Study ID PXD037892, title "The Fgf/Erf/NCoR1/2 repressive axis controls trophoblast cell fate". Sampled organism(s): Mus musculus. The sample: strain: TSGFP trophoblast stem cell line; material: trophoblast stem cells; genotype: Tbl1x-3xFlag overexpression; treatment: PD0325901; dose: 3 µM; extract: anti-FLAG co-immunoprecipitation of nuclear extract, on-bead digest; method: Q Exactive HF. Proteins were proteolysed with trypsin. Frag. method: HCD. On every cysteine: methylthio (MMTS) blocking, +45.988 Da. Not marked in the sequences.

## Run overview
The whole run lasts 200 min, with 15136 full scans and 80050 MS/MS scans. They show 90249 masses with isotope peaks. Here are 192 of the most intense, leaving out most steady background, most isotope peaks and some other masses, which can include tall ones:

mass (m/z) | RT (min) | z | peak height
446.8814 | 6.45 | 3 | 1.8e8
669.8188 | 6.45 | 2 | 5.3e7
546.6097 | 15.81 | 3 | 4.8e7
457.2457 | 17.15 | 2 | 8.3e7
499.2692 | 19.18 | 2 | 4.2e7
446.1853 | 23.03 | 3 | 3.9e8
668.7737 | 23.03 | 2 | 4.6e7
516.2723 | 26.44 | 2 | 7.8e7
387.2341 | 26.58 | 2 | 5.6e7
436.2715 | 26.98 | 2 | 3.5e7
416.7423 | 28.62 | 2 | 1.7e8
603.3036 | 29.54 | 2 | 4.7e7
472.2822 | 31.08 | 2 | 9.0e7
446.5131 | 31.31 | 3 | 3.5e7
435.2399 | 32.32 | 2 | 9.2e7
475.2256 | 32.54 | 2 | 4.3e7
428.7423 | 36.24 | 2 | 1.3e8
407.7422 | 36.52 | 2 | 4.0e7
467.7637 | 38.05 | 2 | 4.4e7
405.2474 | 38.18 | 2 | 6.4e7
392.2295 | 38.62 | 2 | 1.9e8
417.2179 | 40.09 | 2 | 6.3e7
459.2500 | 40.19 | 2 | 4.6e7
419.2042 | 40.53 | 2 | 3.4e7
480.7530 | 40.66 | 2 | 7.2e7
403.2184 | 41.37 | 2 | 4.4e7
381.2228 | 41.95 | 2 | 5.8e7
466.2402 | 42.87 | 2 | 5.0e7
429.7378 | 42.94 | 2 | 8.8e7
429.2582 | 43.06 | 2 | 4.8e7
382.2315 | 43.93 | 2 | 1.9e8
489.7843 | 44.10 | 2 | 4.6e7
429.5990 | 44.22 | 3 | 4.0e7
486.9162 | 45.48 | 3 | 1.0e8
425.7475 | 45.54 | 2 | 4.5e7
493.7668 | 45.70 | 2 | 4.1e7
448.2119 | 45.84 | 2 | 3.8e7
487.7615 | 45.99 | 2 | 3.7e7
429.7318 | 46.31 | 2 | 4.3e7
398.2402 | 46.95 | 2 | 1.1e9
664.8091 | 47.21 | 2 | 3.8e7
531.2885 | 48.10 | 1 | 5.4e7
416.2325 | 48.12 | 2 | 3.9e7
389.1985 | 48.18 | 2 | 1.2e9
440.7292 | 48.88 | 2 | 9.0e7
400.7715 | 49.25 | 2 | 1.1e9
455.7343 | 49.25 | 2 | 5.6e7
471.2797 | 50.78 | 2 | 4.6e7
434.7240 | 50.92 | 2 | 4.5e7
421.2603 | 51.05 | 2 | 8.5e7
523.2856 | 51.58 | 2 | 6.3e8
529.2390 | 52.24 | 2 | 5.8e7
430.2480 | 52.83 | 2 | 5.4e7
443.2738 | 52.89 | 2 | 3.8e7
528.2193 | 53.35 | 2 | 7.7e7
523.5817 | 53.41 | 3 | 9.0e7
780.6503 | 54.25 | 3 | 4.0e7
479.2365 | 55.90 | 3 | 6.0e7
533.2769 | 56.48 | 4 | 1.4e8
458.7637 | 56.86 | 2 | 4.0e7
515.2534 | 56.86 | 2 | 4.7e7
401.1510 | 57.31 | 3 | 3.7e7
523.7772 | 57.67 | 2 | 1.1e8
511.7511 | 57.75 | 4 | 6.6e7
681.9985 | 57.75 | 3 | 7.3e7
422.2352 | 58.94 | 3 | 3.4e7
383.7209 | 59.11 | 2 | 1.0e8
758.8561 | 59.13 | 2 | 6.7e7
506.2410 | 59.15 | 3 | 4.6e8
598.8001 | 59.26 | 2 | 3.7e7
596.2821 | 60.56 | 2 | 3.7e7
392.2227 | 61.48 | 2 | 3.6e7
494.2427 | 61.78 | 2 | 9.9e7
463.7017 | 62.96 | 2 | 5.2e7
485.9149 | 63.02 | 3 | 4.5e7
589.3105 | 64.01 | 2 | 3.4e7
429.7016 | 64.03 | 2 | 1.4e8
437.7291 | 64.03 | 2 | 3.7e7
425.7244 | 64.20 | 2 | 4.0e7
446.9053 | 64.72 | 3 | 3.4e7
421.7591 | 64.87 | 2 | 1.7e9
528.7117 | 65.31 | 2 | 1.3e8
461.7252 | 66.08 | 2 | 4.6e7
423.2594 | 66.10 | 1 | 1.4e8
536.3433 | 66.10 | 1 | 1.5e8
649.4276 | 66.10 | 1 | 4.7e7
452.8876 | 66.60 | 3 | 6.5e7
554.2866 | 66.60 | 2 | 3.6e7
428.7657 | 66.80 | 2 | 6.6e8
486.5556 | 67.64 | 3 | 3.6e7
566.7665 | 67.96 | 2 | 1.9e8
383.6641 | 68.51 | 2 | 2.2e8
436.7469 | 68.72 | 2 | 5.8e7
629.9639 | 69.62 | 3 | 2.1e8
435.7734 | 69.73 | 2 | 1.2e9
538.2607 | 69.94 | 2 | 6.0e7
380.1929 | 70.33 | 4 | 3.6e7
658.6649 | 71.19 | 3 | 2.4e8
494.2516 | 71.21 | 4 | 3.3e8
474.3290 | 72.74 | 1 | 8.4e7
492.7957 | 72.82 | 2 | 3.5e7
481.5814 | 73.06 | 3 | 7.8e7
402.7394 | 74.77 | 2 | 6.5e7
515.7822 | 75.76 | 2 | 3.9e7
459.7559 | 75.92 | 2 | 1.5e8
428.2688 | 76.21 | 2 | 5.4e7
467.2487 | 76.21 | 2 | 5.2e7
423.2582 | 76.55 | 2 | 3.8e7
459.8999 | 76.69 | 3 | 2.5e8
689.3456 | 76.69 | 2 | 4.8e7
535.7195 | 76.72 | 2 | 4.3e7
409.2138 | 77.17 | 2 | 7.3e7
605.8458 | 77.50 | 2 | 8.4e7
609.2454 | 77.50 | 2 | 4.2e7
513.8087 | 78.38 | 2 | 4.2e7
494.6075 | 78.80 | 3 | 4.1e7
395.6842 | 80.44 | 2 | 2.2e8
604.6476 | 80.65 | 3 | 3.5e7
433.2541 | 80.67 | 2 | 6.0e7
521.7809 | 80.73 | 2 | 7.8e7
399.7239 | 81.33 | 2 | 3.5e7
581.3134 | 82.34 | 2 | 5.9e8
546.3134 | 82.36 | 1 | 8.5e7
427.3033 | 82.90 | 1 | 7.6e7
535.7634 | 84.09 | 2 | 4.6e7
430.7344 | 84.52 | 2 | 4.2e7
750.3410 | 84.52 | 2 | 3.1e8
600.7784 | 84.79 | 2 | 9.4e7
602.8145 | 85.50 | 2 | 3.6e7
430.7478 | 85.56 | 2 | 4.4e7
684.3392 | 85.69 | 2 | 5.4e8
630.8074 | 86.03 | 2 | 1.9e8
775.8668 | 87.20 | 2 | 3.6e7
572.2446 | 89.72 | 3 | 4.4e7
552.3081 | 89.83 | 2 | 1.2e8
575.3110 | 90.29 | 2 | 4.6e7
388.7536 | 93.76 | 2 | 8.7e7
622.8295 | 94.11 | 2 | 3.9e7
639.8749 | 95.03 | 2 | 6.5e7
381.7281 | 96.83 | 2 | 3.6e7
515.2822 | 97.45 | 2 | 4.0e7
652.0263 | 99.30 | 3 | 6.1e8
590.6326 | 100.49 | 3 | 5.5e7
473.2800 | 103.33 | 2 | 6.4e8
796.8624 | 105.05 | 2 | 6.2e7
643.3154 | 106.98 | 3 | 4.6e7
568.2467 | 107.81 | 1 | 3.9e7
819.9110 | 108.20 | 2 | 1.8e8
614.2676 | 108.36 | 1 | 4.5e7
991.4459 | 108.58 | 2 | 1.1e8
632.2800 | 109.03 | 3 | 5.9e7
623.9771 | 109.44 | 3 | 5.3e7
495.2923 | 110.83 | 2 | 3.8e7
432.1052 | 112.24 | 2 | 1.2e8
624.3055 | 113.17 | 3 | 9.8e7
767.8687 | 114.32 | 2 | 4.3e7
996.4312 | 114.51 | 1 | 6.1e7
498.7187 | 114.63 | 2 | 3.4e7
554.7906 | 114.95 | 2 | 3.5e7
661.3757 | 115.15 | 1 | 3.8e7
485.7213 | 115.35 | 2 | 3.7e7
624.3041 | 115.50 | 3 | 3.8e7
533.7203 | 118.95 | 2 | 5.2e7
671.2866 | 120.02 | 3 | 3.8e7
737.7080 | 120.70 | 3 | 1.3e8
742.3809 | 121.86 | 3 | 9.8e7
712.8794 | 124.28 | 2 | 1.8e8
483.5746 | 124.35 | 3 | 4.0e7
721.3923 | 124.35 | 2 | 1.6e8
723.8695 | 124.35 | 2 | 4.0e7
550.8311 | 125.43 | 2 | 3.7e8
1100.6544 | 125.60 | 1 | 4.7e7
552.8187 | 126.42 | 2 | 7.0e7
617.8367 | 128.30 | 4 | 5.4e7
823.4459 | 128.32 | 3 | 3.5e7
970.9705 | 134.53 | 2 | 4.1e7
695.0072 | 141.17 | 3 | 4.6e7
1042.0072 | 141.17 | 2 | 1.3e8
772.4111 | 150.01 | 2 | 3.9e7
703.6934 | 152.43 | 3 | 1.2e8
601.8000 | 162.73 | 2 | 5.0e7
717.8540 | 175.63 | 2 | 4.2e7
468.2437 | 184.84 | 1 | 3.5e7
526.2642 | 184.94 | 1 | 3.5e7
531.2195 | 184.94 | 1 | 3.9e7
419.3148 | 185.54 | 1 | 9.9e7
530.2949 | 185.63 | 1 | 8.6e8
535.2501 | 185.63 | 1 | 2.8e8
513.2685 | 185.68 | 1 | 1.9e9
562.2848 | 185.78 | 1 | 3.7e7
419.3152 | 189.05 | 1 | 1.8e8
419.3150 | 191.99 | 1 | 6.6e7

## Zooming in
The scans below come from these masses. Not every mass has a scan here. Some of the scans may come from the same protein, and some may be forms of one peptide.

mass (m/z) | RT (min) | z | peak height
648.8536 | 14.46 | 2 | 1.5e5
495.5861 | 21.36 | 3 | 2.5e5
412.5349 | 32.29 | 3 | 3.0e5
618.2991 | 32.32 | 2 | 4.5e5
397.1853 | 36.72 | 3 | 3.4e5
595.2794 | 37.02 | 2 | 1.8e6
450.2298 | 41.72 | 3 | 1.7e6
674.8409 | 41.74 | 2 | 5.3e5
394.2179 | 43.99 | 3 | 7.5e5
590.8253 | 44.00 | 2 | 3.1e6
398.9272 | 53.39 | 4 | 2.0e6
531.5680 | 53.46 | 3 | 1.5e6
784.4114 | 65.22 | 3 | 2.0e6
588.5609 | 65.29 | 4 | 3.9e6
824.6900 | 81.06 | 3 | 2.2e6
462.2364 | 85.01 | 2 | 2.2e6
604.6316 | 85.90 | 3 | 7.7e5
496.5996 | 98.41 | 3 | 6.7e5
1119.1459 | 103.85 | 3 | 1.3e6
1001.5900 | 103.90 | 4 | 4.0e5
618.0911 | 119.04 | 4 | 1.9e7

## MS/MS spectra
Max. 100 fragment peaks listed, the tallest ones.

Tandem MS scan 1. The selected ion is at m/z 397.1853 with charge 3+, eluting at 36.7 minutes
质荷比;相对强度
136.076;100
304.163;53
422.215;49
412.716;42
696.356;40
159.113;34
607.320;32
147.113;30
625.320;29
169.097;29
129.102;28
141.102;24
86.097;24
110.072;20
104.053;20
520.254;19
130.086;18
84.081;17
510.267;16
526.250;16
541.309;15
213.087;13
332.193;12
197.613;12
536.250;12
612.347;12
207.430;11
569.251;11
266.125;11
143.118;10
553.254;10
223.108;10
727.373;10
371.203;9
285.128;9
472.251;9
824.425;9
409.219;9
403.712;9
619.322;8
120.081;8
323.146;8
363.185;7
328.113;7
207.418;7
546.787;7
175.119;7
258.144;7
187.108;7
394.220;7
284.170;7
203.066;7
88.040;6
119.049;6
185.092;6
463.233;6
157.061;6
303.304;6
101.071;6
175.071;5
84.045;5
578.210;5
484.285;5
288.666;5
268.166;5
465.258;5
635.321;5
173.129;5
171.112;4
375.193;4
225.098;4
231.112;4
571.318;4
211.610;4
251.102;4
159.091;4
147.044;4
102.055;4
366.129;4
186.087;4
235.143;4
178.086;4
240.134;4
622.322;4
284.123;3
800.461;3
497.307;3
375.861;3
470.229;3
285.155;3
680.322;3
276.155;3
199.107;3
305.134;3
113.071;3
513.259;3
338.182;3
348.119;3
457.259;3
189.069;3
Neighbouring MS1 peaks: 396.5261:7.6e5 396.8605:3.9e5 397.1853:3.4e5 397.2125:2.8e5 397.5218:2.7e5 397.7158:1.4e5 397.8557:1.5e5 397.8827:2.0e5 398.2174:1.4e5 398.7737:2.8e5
Sequence: YSDPDAGLSHK (90%)
Source protein: Probable helicase senataxin (Setx, A2AKX3)
Peaks accounted for:
ion	m/z
y1	147.113
y2	284.170
y3	371.203
y4	484.285
y5	541.309
y6	612.347
y7	727.373
y8	824.425
y8++	412.716
y9++	470.229
b2	251.102
b3	366.129
b5	578.210
y1-H2O	129.102
y1-NH3	130.086
y8-H2O++	403.712
b3-H2O	348.119
a2	223.108
int(GLS-H2O)	240.134
int(GLS)	258.144
int(PDA)	284.123
int(DPD)	328.113
int(LSH)	338.182
imm. K-NH3	84.081
imm. L/I	86.097
imm. D	88.040
imm. H	110.072
imm. Y	136.076

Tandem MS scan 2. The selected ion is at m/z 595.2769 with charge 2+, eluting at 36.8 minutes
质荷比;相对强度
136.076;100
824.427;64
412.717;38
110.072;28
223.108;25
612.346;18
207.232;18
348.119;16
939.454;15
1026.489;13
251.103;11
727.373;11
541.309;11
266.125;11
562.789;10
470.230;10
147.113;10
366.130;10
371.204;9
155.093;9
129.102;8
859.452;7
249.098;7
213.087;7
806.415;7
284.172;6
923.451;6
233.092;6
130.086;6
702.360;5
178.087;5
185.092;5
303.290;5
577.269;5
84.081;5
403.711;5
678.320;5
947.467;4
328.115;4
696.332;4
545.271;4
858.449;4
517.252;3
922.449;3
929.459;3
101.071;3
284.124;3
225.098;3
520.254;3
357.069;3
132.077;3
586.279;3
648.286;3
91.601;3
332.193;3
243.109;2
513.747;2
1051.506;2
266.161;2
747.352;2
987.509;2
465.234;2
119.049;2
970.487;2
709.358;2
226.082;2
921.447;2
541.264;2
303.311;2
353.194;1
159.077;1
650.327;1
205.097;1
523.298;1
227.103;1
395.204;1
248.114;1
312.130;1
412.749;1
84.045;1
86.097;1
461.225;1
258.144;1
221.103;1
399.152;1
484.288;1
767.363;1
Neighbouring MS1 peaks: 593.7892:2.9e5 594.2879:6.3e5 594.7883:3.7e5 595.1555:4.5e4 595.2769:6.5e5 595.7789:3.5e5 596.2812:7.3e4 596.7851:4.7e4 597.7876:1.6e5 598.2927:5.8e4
Same neutral mass as scan 1, at another charge and at about the same time. Shared peaks include scan 1's y3, y4, y5, y6, y7, y8, y8++ and y9++.
Sequence: YSDPDAGLSHK (99%)
Source protein: Probable helicase senataxin (Setx, A2AKX3)
Peaks accounted for:
ion	m/z
y1	147.113
y2	284.172
y3	371.204
y4	484.288
y5	541.309
y6	612.346
y7	727.373
y8	824.427
y8++	412.717
y9	939.454
y9++	470.230
y10	1026.489
y10++	513.747
b2	251.103
b3	366.130
y1-H2O	129.102
y1-NH3	130.086
y2-H2O	266.161
y3-H2O	353.194
y5-H2O	523.298
y7-H2O	709.358
y8-H2O	806.415
y8-H2O++	403.711
y9-H2O	921.447
y9-H2O++	461.225
b2-H2O	233.092
b3-H2O	348.119
a2	223.108
precursor-H2O++	586.279
int(DP-CO)	185.092
int(DP)	213.087
int(SH)	225.098
int(GLS)	258.144
int(PDA)	284.124
int(DPD)	328.115
int(GLSH)	395.204
int(DPDA)	399.152
int(PDAGLS)	541.264
imm. K-NH3	84.081
imm. L/I	86.097
imm. H	110.072
imm. Y	136.076

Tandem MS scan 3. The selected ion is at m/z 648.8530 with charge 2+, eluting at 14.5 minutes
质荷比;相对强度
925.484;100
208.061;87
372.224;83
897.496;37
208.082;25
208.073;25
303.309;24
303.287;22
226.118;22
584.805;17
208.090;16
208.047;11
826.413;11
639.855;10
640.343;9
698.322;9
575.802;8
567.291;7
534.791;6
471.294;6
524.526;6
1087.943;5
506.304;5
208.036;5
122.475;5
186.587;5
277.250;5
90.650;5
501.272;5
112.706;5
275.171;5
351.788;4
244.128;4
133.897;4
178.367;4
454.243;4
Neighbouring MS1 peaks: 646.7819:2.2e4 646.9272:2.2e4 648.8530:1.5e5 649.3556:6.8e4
Sequence: RSAPGGGN(+0.98)KVPQK (55%)
Source protein: Nucleophosmin (Npm1, Q61937), if the peptide is right
Peaks accounted for:
ion	m/z
y2	275.171
y3	372.224
y4	471.294
b8	698.322
b9	826.413
b10	925.484
b12++	575.802
b10-H2O++	454.243
b12-NH3++	567.291
precursor-H2O++	639.855
precursor-NH3++	640.343
int(PQ)	226.118
int(N(+0.98)K)	244.128

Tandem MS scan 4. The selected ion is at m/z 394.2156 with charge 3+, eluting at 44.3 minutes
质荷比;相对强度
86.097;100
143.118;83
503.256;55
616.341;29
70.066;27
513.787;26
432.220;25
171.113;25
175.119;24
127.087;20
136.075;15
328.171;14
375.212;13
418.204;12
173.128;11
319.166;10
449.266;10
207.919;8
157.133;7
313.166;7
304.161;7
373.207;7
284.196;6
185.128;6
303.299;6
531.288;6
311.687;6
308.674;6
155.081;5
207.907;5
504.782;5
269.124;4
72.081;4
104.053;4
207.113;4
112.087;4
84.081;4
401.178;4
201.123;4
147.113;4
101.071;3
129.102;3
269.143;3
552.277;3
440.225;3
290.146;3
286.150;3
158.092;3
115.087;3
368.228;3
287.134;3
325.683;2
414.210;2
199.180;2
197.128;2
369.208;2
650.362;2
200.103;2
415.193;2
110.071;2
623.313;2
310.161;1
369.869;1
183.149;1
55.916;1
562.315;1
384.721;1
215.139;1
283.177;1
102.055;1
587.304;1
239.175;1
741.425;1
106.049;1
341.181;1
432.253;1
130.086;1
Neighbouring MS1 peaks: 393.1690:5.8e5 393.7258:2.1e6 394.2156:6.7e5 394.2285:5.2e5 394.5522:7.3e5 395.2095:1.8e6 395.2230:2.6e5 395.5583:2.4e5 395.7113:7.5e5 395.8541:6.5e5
Sequence: GPERPLLQDR (90%)
Source protein: Probable helicase senataxin (Setx, A2AKX3)
Peaks accounted for:
ion	m/z
y1	175.119
y2	290.146
y3	418.204
y4	531.288
y6	741.425
y7++	449.266
y8++	513.787
y9++	562.315
y9+++	375.212
b2	155.081
b4	440.225
b5++	269.143
b6	650.362
b6++	325.683
y1-NH3	158.092
y3-NH3	401.178
y8-H2O++	504.782
a2	127.087
imm. P	70.066
imm. L/I	86.097
imm. Q	101.071
imm. E	102.055
imm. R-NH3	112.087

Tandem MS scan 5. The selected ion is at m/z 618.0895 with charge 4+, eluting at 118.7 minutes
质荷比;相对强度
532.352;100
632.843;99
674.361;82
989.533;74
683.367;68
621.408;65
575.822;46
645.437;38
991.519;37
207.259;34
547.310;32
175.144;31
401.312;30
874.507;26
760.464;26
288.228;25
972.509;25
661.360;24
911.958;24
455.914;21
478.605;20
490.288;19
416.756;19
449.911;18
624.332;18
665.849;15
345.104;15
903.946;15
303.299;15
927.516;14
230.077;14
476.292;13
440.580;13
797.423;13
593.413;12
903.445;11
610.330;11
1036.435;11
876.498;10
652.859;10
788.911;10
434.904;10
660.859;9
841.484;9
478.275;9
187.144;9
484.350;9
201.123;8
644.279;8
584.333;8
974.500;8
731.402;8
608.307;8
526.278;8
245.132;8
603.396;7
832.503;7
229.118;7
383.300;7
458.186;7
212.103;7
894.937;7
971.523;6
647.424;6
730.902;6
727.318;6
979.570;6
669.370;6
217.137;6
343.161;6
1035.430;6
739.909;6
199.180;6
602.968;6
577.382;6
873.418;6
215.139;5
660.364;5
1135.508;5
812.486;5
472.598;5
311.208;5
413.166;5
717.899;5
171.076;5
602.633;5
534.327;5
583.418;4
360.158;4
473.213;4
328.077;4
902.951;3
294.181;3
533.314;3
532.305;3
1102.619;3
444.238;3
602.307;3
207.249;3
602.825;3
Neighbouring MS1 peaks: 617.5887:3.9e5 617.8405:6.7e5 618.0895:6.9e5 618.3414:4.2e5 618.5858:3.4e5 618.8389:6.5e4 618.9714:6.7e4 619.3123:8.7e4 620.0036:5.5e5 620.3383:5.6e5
Sequence: no peptide assigned

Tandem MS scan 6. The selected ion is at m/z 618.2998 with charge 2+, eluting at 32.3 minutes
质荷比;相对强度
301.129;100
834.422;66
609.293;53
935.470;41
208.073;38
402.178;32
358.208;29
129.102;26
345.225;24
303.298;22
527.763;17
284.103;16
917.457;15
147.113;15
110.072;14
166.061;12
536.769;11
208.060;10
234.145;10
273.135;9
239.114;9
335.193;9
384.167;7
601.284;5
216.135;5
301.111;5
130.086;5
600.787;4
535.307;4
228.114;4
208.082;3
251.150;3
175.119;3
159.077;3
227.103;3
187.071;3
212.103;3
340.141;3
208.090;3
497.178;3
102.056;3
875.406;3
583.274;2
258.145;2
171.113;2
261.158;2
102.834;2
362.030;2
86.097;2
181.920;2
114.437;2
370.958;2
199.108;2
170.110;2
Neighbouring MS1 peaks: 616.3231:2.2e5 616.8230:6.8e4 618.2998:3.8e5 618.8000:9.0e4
Sequence: YHTPSDTVTSK (99%)
Source protein: Probable helicase senataxin (Setx, A2AKX3)
Peaks accounted for:
ion	m/z
y1	147.113
y2	234.145
y3	335.193
y5	535.307
y8	834.422
y9	935.470
y10++	536.769
b2	301.129
b3	402.178
y1-H2O	129.102
y1-NH3	130.086
y2-H2O	216.135
y9-H2O	917.457
y10-H2O++	527.763
b3-H2O	384.167
a2	273.135
precursor-H2O++	609.293
int(TP-CO)	171.113
int(TP)	199.108
int(HT)	239.114
int(PSDTVT)	601.284
imm. H	110.072

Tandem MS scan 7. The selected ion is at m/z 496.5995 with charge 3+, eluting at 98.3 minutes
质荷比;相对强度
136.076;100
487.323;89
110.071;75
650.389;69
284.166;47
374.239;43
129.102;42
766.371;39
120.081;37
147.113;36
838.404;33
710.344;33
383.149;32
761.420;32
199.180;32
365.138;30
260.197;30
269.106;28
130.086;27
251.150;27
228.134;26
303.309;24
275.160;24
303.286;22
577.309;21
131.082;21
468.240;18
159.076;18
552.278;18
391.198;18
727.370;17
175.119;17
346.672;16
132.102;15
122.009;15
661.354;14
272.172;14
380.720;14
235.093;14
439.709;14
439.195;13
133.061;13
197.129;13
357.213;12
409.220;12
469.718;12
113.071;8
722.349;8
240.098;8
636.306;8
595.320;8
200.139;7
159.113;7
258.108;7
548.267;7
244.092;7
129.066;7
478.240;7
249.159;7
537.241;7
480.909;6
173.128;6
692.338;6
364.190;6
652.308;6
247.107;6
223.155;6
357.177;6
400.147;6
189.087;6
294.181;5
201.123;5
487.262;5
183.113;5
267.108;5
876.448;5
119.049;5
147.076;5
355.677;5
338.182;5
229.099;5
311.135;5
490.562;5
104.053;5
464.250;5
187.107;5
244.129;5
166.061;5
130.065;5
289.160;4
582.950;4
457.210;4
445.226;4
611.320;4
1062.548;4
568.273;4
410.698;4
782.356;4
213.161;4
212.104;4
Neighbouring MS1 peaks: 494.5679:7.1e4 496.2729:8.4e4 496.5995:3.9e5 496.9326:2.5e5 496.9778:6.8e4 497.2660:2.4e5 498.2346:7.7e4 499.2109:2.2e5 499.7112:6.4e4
Sequence: GTLHSVDQYLNIK (99%)
Source protein: U6 snRNA-associated Sm-like protein LSm2 (Lsm2, O35900)
Peaks accounted for:
ion	m/z
y1	147.113
y2	260.197
y3	374.239
y4	487.323
y5	650.389
b2	159.076
b4	409.220
b6	595.320
b7	710.344
b7++	355.677
b8	838.404
y1-H2O	129.102
y1-NH3	130.086
y3-NH3	357.213
y6-NH3	761.420
y7-NH3	876.448
y9-NH3	1062.548
b5-H2O	478.240
b6-H2O	577.309
b6-H2O++	289.160
b7-H2O	692.338
b7-H2O++	346.672
b8-H2O++	410.698
a2	131.082
int(SV-CO)	159.113
int(SV)	187.107
int(LN-CO)	200.139
int(LH-CO)	223.155
int(LN)	228.134
int(DQ)	244.092
int(LH)	251.150
int(LHS)	338.182
int(YLN)	391.198
int(HSVD)	439.195
imm. H	110.071
imm. Y	136.076

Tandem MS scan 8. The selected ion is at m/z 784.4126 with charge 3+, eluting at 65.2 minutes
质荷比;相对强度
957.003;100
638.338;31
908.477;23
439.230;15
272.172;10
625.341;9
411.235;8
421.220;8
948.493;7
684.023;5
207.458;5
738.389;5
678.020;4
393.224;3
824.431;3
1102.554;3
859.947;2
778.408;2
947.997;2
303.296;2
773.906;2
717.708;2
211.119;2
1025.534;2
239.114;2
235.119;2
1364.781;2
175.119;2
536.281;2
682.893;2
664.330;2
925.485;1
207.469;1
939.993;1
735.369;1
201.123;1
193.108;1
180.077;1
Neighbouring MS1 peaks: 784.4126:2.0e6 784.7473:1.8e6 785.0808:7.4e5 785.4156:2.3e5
Sequence: SLTHPPATAPEAPRPQGGLPSNR (99%)
Source protein: Probable helicase senataxin (Setx, A2AKX3)
Peaks accounted for:
ion	m/z
y1	175.119
y9	925.485
y12++	625.341
y14++	738.389
y15++	773.906
y16++	824.431
y17++	859.947
y18++	908.477
y19++	957.003
y20++	1025.534
y20+++	684.023
y21+++	717.708
b2	201.123
b4	439.230
b5	536.281
b11	1102.554
b19++	939.993
y19-H2O++	947.997
y19-NH3++	948.493
b4-H2O	421.220
a4	411.235
precursor-H2O+++	778.408
int(TH-CO)	211.119
int(HP)	235.119
int(TH)	239.114

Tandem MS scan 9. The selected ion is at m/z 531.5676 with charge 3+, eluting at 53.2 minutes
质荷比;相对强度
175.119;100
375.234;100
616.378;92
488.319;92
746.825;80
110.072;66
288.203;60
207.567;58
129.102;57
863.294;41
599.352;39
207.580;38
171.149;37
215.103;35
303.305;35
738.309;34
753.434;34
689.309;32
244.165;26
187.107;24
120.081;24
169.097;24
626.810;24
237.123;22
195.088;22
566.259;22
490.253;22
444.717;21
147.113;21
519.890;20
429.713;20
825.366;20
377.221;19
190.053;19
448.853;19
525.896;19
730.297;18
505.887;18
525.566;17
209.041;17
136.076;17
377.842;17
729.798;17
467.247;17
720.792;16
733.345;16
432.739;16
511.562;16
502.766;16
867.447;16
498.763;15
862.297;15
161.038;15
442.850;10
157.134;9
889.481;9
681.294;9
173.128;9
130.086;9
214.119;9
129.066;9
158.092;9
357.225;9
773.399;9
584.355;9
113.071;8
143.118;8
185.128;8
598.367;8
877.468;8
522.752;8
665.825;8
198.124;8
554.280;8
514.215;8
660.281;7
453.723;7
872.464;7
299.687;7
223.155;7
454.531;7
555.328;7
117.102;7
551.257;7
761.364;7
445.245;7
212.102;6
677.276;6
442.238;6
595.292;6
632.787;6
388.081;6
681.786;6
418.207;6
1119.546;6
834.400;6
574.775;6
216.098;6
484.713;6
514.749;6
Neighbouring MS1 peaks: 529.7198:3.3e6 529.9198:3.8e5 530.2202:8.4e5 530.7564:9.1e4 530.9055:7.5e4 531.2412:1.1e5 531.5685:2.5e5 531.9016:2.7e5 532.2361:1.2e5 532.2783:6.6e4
Sequence: VDNDENEHQLSLR plus an aluminium ion in place of three protons (+23.958 Da), site not determined (90%)
Source protein: Nucleophosmin (Npm1, Q61937)
Peaks accounted for:
ion	m/z
y1	175.119
y2	288.203
y3	375.234
y4	488.319
y5	616.378
y6	753.434
y6++	377.221
y7++	453.723
b2	215.103
y1-NH3	158.092
y3-H2O	357.225
y5-H2O	598.367
y5-NH3	599.352
y5-H2O++	299.687
y7-H2O++	444.717
y9-H2O++	566.259
y12-H2O++	738.309
a2	187.107
precursor-H2O+++	525.566
precursor-NH3+++	525.896
imm. H	110.072

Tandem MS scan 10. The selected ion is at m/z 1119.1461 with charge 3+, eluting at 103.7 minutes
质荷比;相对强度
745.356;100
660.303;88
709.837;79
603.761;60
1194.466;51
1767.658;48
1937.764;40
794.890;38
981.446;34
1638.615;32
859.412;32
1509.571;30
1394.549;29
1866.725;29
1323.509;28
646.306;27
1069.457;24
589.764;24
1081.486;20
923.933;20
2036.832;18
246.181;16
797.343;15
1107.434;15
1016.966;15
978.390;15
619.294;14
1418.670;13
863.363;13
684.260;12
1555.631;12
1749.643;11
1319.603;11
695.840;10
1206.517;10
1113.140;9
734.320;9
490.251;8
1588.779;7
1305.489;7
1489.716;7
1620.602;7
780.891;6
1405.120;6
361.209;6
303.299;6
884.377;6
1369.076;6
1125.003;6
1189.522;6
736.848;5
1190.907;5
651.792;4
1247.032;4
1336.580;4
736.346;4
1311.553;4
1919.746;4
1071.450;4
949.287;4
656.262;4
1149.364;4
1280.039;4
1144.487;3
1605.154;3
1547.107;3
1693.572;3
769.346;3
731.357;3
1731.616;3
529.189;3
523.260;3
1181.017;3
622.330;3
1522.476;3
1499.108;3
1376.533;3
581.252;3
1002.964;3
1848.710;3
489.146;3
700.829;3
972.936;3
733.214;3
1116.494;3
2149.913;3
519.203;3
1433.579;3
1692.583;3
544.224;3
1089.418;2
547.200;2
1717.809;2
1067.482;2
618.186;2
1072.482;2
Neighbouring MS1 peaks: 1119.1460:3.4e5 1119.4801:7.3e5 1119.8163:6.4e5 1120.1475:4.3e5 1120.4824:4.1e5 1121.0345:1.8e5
Sequence: CGSGPVHISGQHLVAVEEDAESEDEDEEDVK (99%)
Source protein: Nucleophosmin (Npm1, Q61937)
Peaks accounted for:
ion	m/z
y2	246.181
y3	361.209
y4	490.251
y5	619.294
y6	734.320
y7	863.363
y8	978.390
y9	1107.434
y10	1194.466
y11	1323.509
y12	1394.549
y13	1509.571
y14	1638.615
y15	1767.658
y16	1866.725
y17	1937.764
y18	2036.832
y19	2149.913
y23++	1280.039
y24++	1336.580
y25++	1405.120
b6	547.200
b7	684.260
b8	797.343
b9	884.377
b11	1069.457
b12	1206.517
b12++	603.761
b13	1319.603
b13++	660.303
b14	1418.670
b14++	709.837
b15	1489.716
b15++	745.356
b16	1588.779
b16++	794.890
b17	1717.809
b17++	859.412
b18++	923.933
b19++	981.446
b20++	1016.966
b21++	1081.486
b22++	1125.003
b23++	1189.522
b24++	1247.032
b25++	1311.553
b26++	1369.076
b29++	1555.631
b30++	1605.154
y9-H2O	1089.418
y11-H2O	1305.489
y12-H2O	1376.533
y14-H2O	1620.602
y15-H2O	1749.643
y16-H2O	1848.710
y17-H2O	1919.746
b6-H2O	529.189
b13-NH3++	651.792
b14-H2O++	700.829
b15-H2O++	736.346
b15-NH3++	736.848
b19-NH3++	972.936
b21-H2O++	1072.482
b22-NH3++	1116.494
b23-NH3++	1181.017
b29-NH3++	1547.107
a6	519.203
a7	656.262
a8	769.346
precursor-H2O+++	1113.140
int(EDED)	489.146

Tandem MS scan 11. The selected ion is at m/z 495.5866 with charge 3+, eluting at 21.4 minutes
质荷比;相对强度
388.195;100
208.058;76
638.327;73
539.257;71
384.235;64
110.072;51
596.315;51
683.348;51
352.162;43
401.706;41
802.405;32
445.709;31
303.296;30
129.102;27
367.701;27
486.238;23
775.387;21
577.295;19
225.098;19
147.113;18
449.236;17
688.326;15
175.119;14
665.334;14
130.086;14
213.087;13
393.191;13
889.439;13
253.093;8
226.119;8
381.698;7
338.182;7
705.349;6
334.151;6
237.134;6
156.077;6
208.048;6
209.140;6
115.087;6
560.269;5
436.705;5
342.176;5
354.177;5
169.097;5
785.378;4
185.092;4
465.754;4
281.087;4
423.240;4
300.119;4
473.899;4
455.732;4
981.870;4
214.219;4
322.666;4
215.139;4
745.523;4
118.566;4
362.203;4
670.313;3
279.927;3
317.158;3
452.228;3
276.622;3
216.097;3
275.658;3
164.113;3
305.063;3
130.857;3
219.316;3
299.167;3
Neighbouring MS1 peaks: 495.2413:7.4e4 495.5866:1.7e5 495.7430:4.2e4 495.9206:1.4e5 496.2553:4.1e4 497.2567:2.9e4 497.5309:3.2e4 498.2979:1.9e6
Sequence: RLNPDSPQQSSQK (99%)
Source protein: Holliday junction recognition protein (Hjurp, Q6PG16)
Peaks accounted for:
ion	m/z
y1	147.113
y3	362.203
y4	449.236
y5	577.295
y6	705.349
y7	802.405
y7++	401.706
y8	889.439
b3	384.235
b5	596.315
b6	683.348
b6++	342.176
y1-H2O	129.102
y1-NH3	130.086
y5-NH3	560.269
y6-NH3	688.326
y7-NH3	785.378
y7-NH3++	393.191
y8-NH3++	436.705
b6-H2O	665.334
b7-H2O++	381.698
int(PDS)	300.119
int(PQQ)	354.177
Probable second peptide in the scan: VDHVSNYR (2+), giving y1 175.119, y2 338.182, b3 352.162, y3 452.228, y4 539.257, y5 638.327, y6 775.387

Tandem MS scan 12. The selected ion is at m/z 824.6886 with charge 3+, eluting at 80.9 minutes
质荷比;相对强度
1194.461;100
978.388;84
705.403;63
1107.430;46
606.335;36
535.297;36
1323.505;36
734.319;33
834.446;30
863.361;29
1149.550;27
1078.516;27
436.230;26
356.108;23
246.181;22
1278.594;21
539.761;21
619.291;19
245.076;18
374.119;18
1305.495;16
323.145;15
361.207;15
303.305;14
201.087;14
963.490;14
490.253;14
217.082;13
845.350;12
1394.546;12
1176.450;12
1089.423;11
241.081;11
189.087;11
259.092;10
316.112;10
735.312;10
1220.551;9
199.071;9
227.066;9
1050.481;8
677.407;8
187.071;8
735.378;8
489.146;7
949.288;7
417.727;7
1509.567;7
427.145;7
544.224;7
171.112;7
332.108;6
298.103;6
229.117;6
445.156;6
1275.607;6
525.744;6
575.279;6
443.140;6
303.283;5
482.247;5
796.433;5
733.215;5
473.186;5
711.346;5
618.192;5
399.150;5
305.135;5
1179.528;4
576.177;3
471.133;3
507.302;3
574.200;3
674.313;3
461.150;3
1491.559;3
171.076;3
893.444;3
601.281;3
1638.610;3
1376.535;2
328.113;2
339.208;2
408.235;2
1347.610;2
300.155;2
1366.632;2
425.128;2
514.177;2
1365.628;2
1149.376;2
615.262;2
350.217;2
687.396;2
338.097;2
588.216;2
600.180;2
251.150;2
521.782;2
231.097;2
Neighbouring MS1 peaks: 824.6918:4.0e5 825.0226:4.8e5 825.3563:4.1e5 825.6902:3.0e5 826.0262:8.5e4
Against scan 10, the neutral mass is about 883.37 Da lighter. Shared peaks include scan 10's y7, y8, y9, y10, y11, y12, y13 and y14. Shifted by that mass: scan 10's b12 to 323.145 (b3 here), b13 to 436.230 (b4 here), b14 to 535.297 (b5 here), b15 to 606.335 (b6 here), b16 to 705.403 (b7 here).
Sequence: GQHLVAVEEDAESEDEDEEDVK (99%)
Source protein: Nucleophosmin (Npm1, Q61937)
Peaks accounted for:
ion	m/z
y2	246.181
y3	361.207
y4	490.253
y5	619.291
y6	734.319
y7	863.361
y8	978.388
y9	1107.430
y10	1194.461
y11	1323.505
y12	1394.546
y13	1509.567
y14	1638.610
b3	323.145
b4	436.230
b5	535.297
b6	606.335
b7	705.403
b8	834.446
b8++	417.727
b9	963.490
b9++	482.247
b10	1078.516
b10++	539.761
b11	1149.550
b11++	575.279
b12	1278.594
b13	1365.628
y5-H2O	601.281
y7-H2O	845.350
y9-H2O	1089.423
y10-H2O	1176.450
y11-H2O	1305.495
y12-H2O	1376.535
y13-H2O	1491.559
b3-H2O	305.135
b7-H2O	687.396
b13-H2O	1347.610
b13-H2O++	674.313
a4	408.235
a5	507.302
a7	677.407
int(VA)	171.112
int(DA)	187.071
int(ES-CO)	189.087
int(ES-H2O)	199.071
int(AE)	201.087
int(ES)	217.082
int(ED-H2O)	227.066
int(VE)	229.117
int(EE-CO)	231.097
int(EE-H2O)	241.081
int(ED)	245.076
int(HL)	251.150
int(EE)	259.092
int(EDA-H2O)	298.103
int(AVE)	300.155
int(EDA)	316.112
int(SED)	332.108
int(HLV)	350.217
int(EED-H2O)	356.108
int(EED)	374.119
int(EEDA)	445.156
int(ESED)	461.150
int(VEED)	473.186
int(EDED)	489.146
b13 isotope	1366.632

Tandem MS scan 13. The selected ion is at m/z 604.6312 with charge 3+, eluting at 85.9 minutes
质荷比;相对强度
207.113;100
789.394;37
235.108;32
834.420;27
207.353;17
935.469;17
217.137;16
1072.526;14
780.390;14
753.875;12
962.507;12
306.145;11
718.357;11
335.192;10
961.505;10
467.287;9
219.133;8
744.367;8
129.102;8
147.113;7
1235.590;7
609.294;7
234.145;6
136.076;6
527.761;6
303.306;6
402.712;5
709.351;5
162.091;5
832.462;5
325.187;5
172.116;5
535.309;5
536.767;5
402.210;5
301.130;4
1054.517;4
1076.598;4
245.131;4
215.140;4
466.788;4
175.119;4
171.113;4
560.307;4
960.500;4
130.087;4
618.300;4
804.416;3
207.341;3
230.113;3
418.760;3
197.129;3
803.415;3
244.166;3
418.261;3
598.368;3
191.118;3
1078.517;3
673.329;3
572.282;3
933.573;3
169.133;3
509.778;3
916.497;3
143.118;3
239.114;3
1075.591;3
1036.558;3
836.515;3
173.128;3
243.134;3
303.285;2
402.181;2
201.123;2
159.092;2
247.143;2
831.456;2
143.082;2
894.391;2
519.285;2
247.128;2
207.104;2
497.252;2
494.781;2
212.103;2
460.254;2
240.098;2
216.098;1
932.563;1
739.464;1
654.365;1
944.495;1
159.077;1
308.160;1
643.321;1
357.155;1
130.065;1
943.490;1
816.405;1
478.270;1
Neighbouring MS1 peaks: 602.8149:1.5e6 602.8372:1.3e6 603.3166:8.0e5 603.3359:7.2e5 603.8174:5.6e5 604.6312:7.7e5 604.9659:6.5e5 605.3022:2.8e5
Relative to scan 6, the neutral mass is about 576.29 Da heavier. Shared peaks include that scan's y1, y2, y3, y5, y8, y9 and y10++.
Sequence: SFAASLYHTPSDTVTSK (99%)
Source protein: Probable helicase senataxin (Setx, A2AKX3)
Peaks accounted for:
ion	m/z
y1	147.113
y2	234.145
y3	335.192
y5	535.309
y8	834.420
y9	935.469
y10	1072.526
y10++	536.767
y11	1235.590
y11++	618.300
y13++	718.357
y14++	753.875
y15++	789.394
b2	235.108
b3	306.145
y1-H2O	129.102
y1-NH3	130.087
y3-H2O++	159.092
y8-H2O	816.405
y10-H2O	1054.517
y10-H2O++	527.761
y11-H2O++	609.294
y13-H2O++	709.351
y15-H2O++	780.390
a2	207.113
int(AA)	143.082
int(AS)	159.077
int(SL-CO)	173.128
int(SL)	201.123
int(AAS-H2O)	212.103
int(AAS)	230.113
int(HT)	239.114
int(YH)	301.130
imm. Y	136.076

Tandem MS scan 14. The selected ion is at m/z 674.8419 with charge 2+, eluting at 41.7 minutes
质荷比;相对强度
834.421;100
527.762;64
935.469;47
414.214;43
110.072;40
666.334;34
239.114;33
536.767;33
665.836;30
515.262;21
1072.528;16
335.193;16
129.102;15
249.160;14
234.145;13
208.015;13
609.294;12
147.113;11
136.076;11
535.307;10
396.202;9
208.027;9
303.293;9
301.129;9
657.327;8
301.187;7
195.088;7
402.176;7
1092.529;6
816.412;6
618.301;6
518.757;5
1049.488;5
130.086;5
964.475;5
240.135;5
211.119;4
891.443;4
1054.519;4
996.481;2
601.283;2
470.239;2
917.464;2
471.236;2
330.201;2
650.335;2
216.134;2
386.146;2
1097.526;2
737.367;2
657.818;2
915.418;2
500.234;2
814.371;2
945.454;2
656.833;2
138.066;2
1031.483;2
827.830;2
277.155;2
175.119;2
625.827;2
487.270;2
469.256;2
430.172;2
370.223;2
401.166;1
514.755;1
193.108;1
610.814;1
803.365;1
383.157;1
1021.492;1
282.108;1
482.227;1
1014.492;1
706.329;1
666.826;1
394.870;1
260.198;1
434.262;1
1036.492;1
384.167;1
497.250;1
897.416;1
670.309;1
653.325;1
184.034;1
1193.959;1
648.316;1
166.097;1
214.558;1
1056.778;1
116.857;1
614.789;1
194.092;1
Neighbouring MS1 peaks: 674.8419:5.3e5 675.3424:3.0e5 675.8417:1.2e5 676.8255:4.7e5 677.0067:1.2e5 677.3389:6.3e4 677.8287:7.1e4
Relative to scan 6, the neutral mass is about 113.08 Da heavier. Recurring here: that scan's y1, y2, y3, y5, y8, y9 and y10++. Moved by the same mass: that scan's b2 to 414.214 (b3 here), b3 to 515.262 (b4 here).
Sequence: LYHTPSDTVTSK (99%)
Source protein: Probable helicase senataxin (Setx, A2AKX3)
Peaks accounted for:
ion	m/z
y1	147.113
y2	234.145
y3	335.193
y4	434.262
y5	535.307
y6	650.335
y7	737.367
y8	834.421
y9	935.469
y10	1072.528
y10++	536.767
y11++	618.301
b2	277.155
b3	414.214
b4	515.262
b7	814.371
b8	915.418
b9	1014.492
y1-H2O	129.102
y1-NH3	130.086
y2-H2O	216.134
y8-H2O	816.412
y9-H2O	917.464
y10-H2O	1054.519
y10-H2O++	527.762
y11-H2O++	609.294
b3-H2O	396.202
b4-H2O	497.250
b8-H2O	897.416
b9-H2O	996.481
b10-H2O	1097.526
a2	249.160
a4	487.270
precursor-H2O++	665.836
precursor-NH3++	666.334
int(HT-CO)	211.119
int(HT)	239.114
int(YH)	301.129
int(YHT-H2O)	384.167
int(TPSD)	401.166
int(YHT)	402.176
int(PSDTV)	500.234
int(PSDTVT)	601.283
imm. H	110.072
imm. Y	136.076

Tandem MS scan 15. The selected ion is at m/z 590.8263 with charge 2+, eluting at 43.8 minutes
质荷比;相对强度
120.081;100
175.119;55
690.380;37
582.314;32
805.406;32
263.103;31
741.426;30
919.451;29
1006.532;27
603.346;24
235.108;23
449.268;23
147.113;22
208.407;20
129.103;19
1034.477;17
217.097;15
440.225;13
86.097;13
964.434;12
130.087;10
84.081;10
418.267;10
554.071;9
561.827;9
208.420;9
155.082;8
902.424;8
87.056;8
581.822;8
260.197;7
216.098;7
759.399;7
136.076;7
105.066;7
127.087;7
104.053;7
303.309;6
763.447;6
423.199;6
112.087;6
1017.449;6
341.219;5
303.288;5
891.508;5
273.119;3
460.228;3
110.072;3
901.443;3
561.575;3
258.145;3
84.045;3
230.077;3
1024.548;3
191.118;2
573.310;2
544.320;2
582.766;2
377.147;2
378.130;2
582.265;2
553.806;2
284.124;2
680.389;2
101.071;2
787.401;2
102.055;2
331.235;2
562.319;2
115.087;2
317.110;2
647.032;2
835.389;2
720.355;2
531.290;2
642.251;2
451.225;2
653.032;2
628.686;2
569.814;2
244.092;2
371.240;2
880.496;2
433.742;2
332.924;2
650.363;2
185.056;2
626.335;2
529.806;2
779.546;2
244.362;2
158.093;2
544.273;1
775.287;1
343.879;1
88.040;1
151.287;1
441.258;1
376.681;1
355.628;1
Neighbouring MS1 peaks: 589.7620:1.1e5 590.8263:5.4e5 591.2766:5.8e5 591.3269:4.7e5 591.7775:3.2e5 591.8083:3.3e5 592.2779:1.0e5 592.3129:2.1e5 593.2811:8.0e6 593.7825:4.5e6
Same neutral mass as scan 4, at another charge and at about the same time. The peaks in common include that scan's b2, b4, b6, y1, y4, y6, y7++ and y9++.
Sequence: GPERPLLQDR (99%)
Source protein: Probable helicase senataxin (Setx, A2AKX3)
Peaks accounted for:
ion	m/z
y1	175.119
y4	531.290
y6	741.426
y7++	449.268
y9++	562.319
b2	155.082
b3	284.124
b4	440.225
b6	650.363
b7	763.447
b8	891.508
b9	1006.532
y1-NH3	158.093
y2-NH3	273.119
y7-NH3	880.496
y9-NH3++	553.806
b4-NH3	423.199
a2	127.087
precursor-H2O++	581.822
precursor-NH3++	582.314
imm. E-H2O	84.045
imm. L/I	86.097
imm. D	88.040
imm. Q	101.071
imm. E	102.055
imm. R-NH3	112.087

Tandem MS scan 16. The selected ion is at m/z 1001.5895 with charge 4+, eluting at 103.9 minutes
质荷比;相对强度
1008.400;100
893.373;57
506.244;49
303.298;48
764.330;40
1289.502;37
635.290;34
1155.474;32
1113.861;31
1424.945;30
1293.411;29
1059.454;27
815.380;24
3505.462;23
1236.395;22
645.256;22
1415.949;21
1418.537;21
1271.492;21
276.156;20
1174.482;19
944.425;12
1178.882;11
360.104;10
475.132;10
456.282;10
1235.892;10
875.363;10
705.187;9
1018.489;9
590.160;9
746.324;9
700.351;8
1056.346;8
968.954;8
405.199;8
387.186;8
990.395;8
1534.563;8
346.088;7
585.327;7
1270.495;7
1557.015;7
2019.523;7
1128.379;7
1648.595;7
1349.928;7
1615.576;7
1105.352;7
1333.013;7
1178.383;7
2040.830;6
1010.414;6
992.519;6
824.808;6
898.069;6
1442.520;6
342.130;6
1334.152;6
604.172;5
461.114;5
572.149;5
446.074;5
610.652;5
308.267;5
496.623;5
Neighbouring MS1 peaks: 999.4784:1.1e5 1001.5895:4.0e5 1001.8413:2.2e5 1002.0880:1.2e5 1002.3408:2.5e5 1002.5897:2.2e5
Sequence: VKLDEDDEDDDEDDEDDEDDDDDDFDEEETEEK, carrying a sodium ion in place of a proton (+21.982 Da) at an undetermined site (90%)
Source protein: Nucleophosmin (Npm1, Q61937)
Peaks accounted for:
ion	m/z
y2	276.156
y3	405.199
y4	506.244
y5	635.290
y6	764.330
y7	893.373
y8	1008.400
y9	1155.474
y10	1270.495
y13	1615.576
y17++	1056.346
y18++	1113.861
y19++	1178.383
y20++	1235.892
y21++	1293.411
b4	456.282
b5	585.327
b6	700.351
b7	815.380
b8	944.425
b9	1059.454
b10	1174.482
b11	1289.502
b11++	645.256
b12	1418.537
b14	1648.595
b14++	824.808
b24++	1424.945
y3-H2O	387.186
y6-H2O	746.324
y7-H2O	875.363
y8-H2O	990.395
y18-NH3++	1105.352
b11-H2O	1271.492
b19-H2O++	1128.379
b24-H2O++	1415.949
int(DDD)	346.088
int(DED)	360.104
int(DDDD)	461.114
int(DEDD)	475.132
y19++ isotope	1178.882
y20++ isotope	1236.395

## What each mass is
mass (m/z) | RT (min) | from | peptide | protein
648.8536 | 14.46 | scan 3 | RSAPGGGN(+0.98)KVPQK (uncertain) | Npm1, if the peptide is right
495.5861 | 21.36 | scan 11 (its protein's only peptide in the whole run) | RLNPDSPQQSSQK | Hjurp (rests on one peptide)
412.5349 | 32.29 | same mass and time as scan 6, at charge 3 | YHTPSDTVTSK | Setx
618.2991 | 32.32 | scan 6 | YHTPSDTVTSK | Setx
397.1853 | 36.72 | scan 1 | YSDPDAGLSHK | Setx
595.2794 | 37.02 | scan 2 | YSDPDAGLSHK | Setx
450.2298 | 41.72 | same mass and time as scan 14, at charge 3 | LYHTPSDTVTSK | Setx
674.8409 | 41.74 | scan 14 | LYHTPSDTVTSK | Setx
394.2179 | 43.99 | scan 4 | GPERPLLQDR | Setx
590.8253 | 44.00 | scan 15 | GPERPLLQDR | Setx
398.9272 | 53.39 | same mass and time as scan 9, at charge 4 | VDNDENEHQLSLR with an aluminium ion in place of three protons (+23.958 Da) (unlocalised) | Npm1
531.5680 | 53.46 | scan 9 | VDNDENEHQLSLR plus an aluminium ion in place of three protons (+23.958 Da), site not determined | Npm1
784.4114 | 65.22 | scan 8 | SLTHPPATAPEAPRPQGGLPSNR | Setx
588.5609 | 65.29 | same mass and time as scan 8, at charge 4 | SLTHPPATAPEAPRPQGGLPSNR | Setx
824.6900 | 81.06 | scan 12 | GQHLVAVEEDAESEDEDEEDVK | Npm1
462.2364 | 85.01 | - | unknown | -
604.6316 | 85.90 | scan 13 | SFAASLYHTPSDTVTSK | Setx
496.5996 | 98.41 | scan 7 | GTLHSVDQYLNIK | Lsm2
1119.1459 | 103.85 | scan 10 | CGSGPVHISGQHLVAVEEDAESEDEDEEDVK | Npm1
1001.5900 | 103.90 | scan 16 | VKLDEDDEDDDEDDEDDEDDDDDDFDEEETEEK with a sodium ion in place of a proton (+21.982 Da); the site is not settled | Npm1
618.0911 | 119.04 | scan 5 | unknown | -

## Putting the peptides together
- Scans 1, 2, 4, 6, 8, 13, 14 and 15: 6 peptides of Probable helicase senataxin (Setx, A2AKX3). These scans cover residues 2448-2470, 2479-2505 and 2594-2604 of its 2646 residues.
- Scans 9, 10, 12 and 16: 4 peptides of Nucleophosmin (Npm1, Q61937). These scans cover residues 33-45, 104-134 and 156-188 of its 292 residues. Scan 3 may belong here too.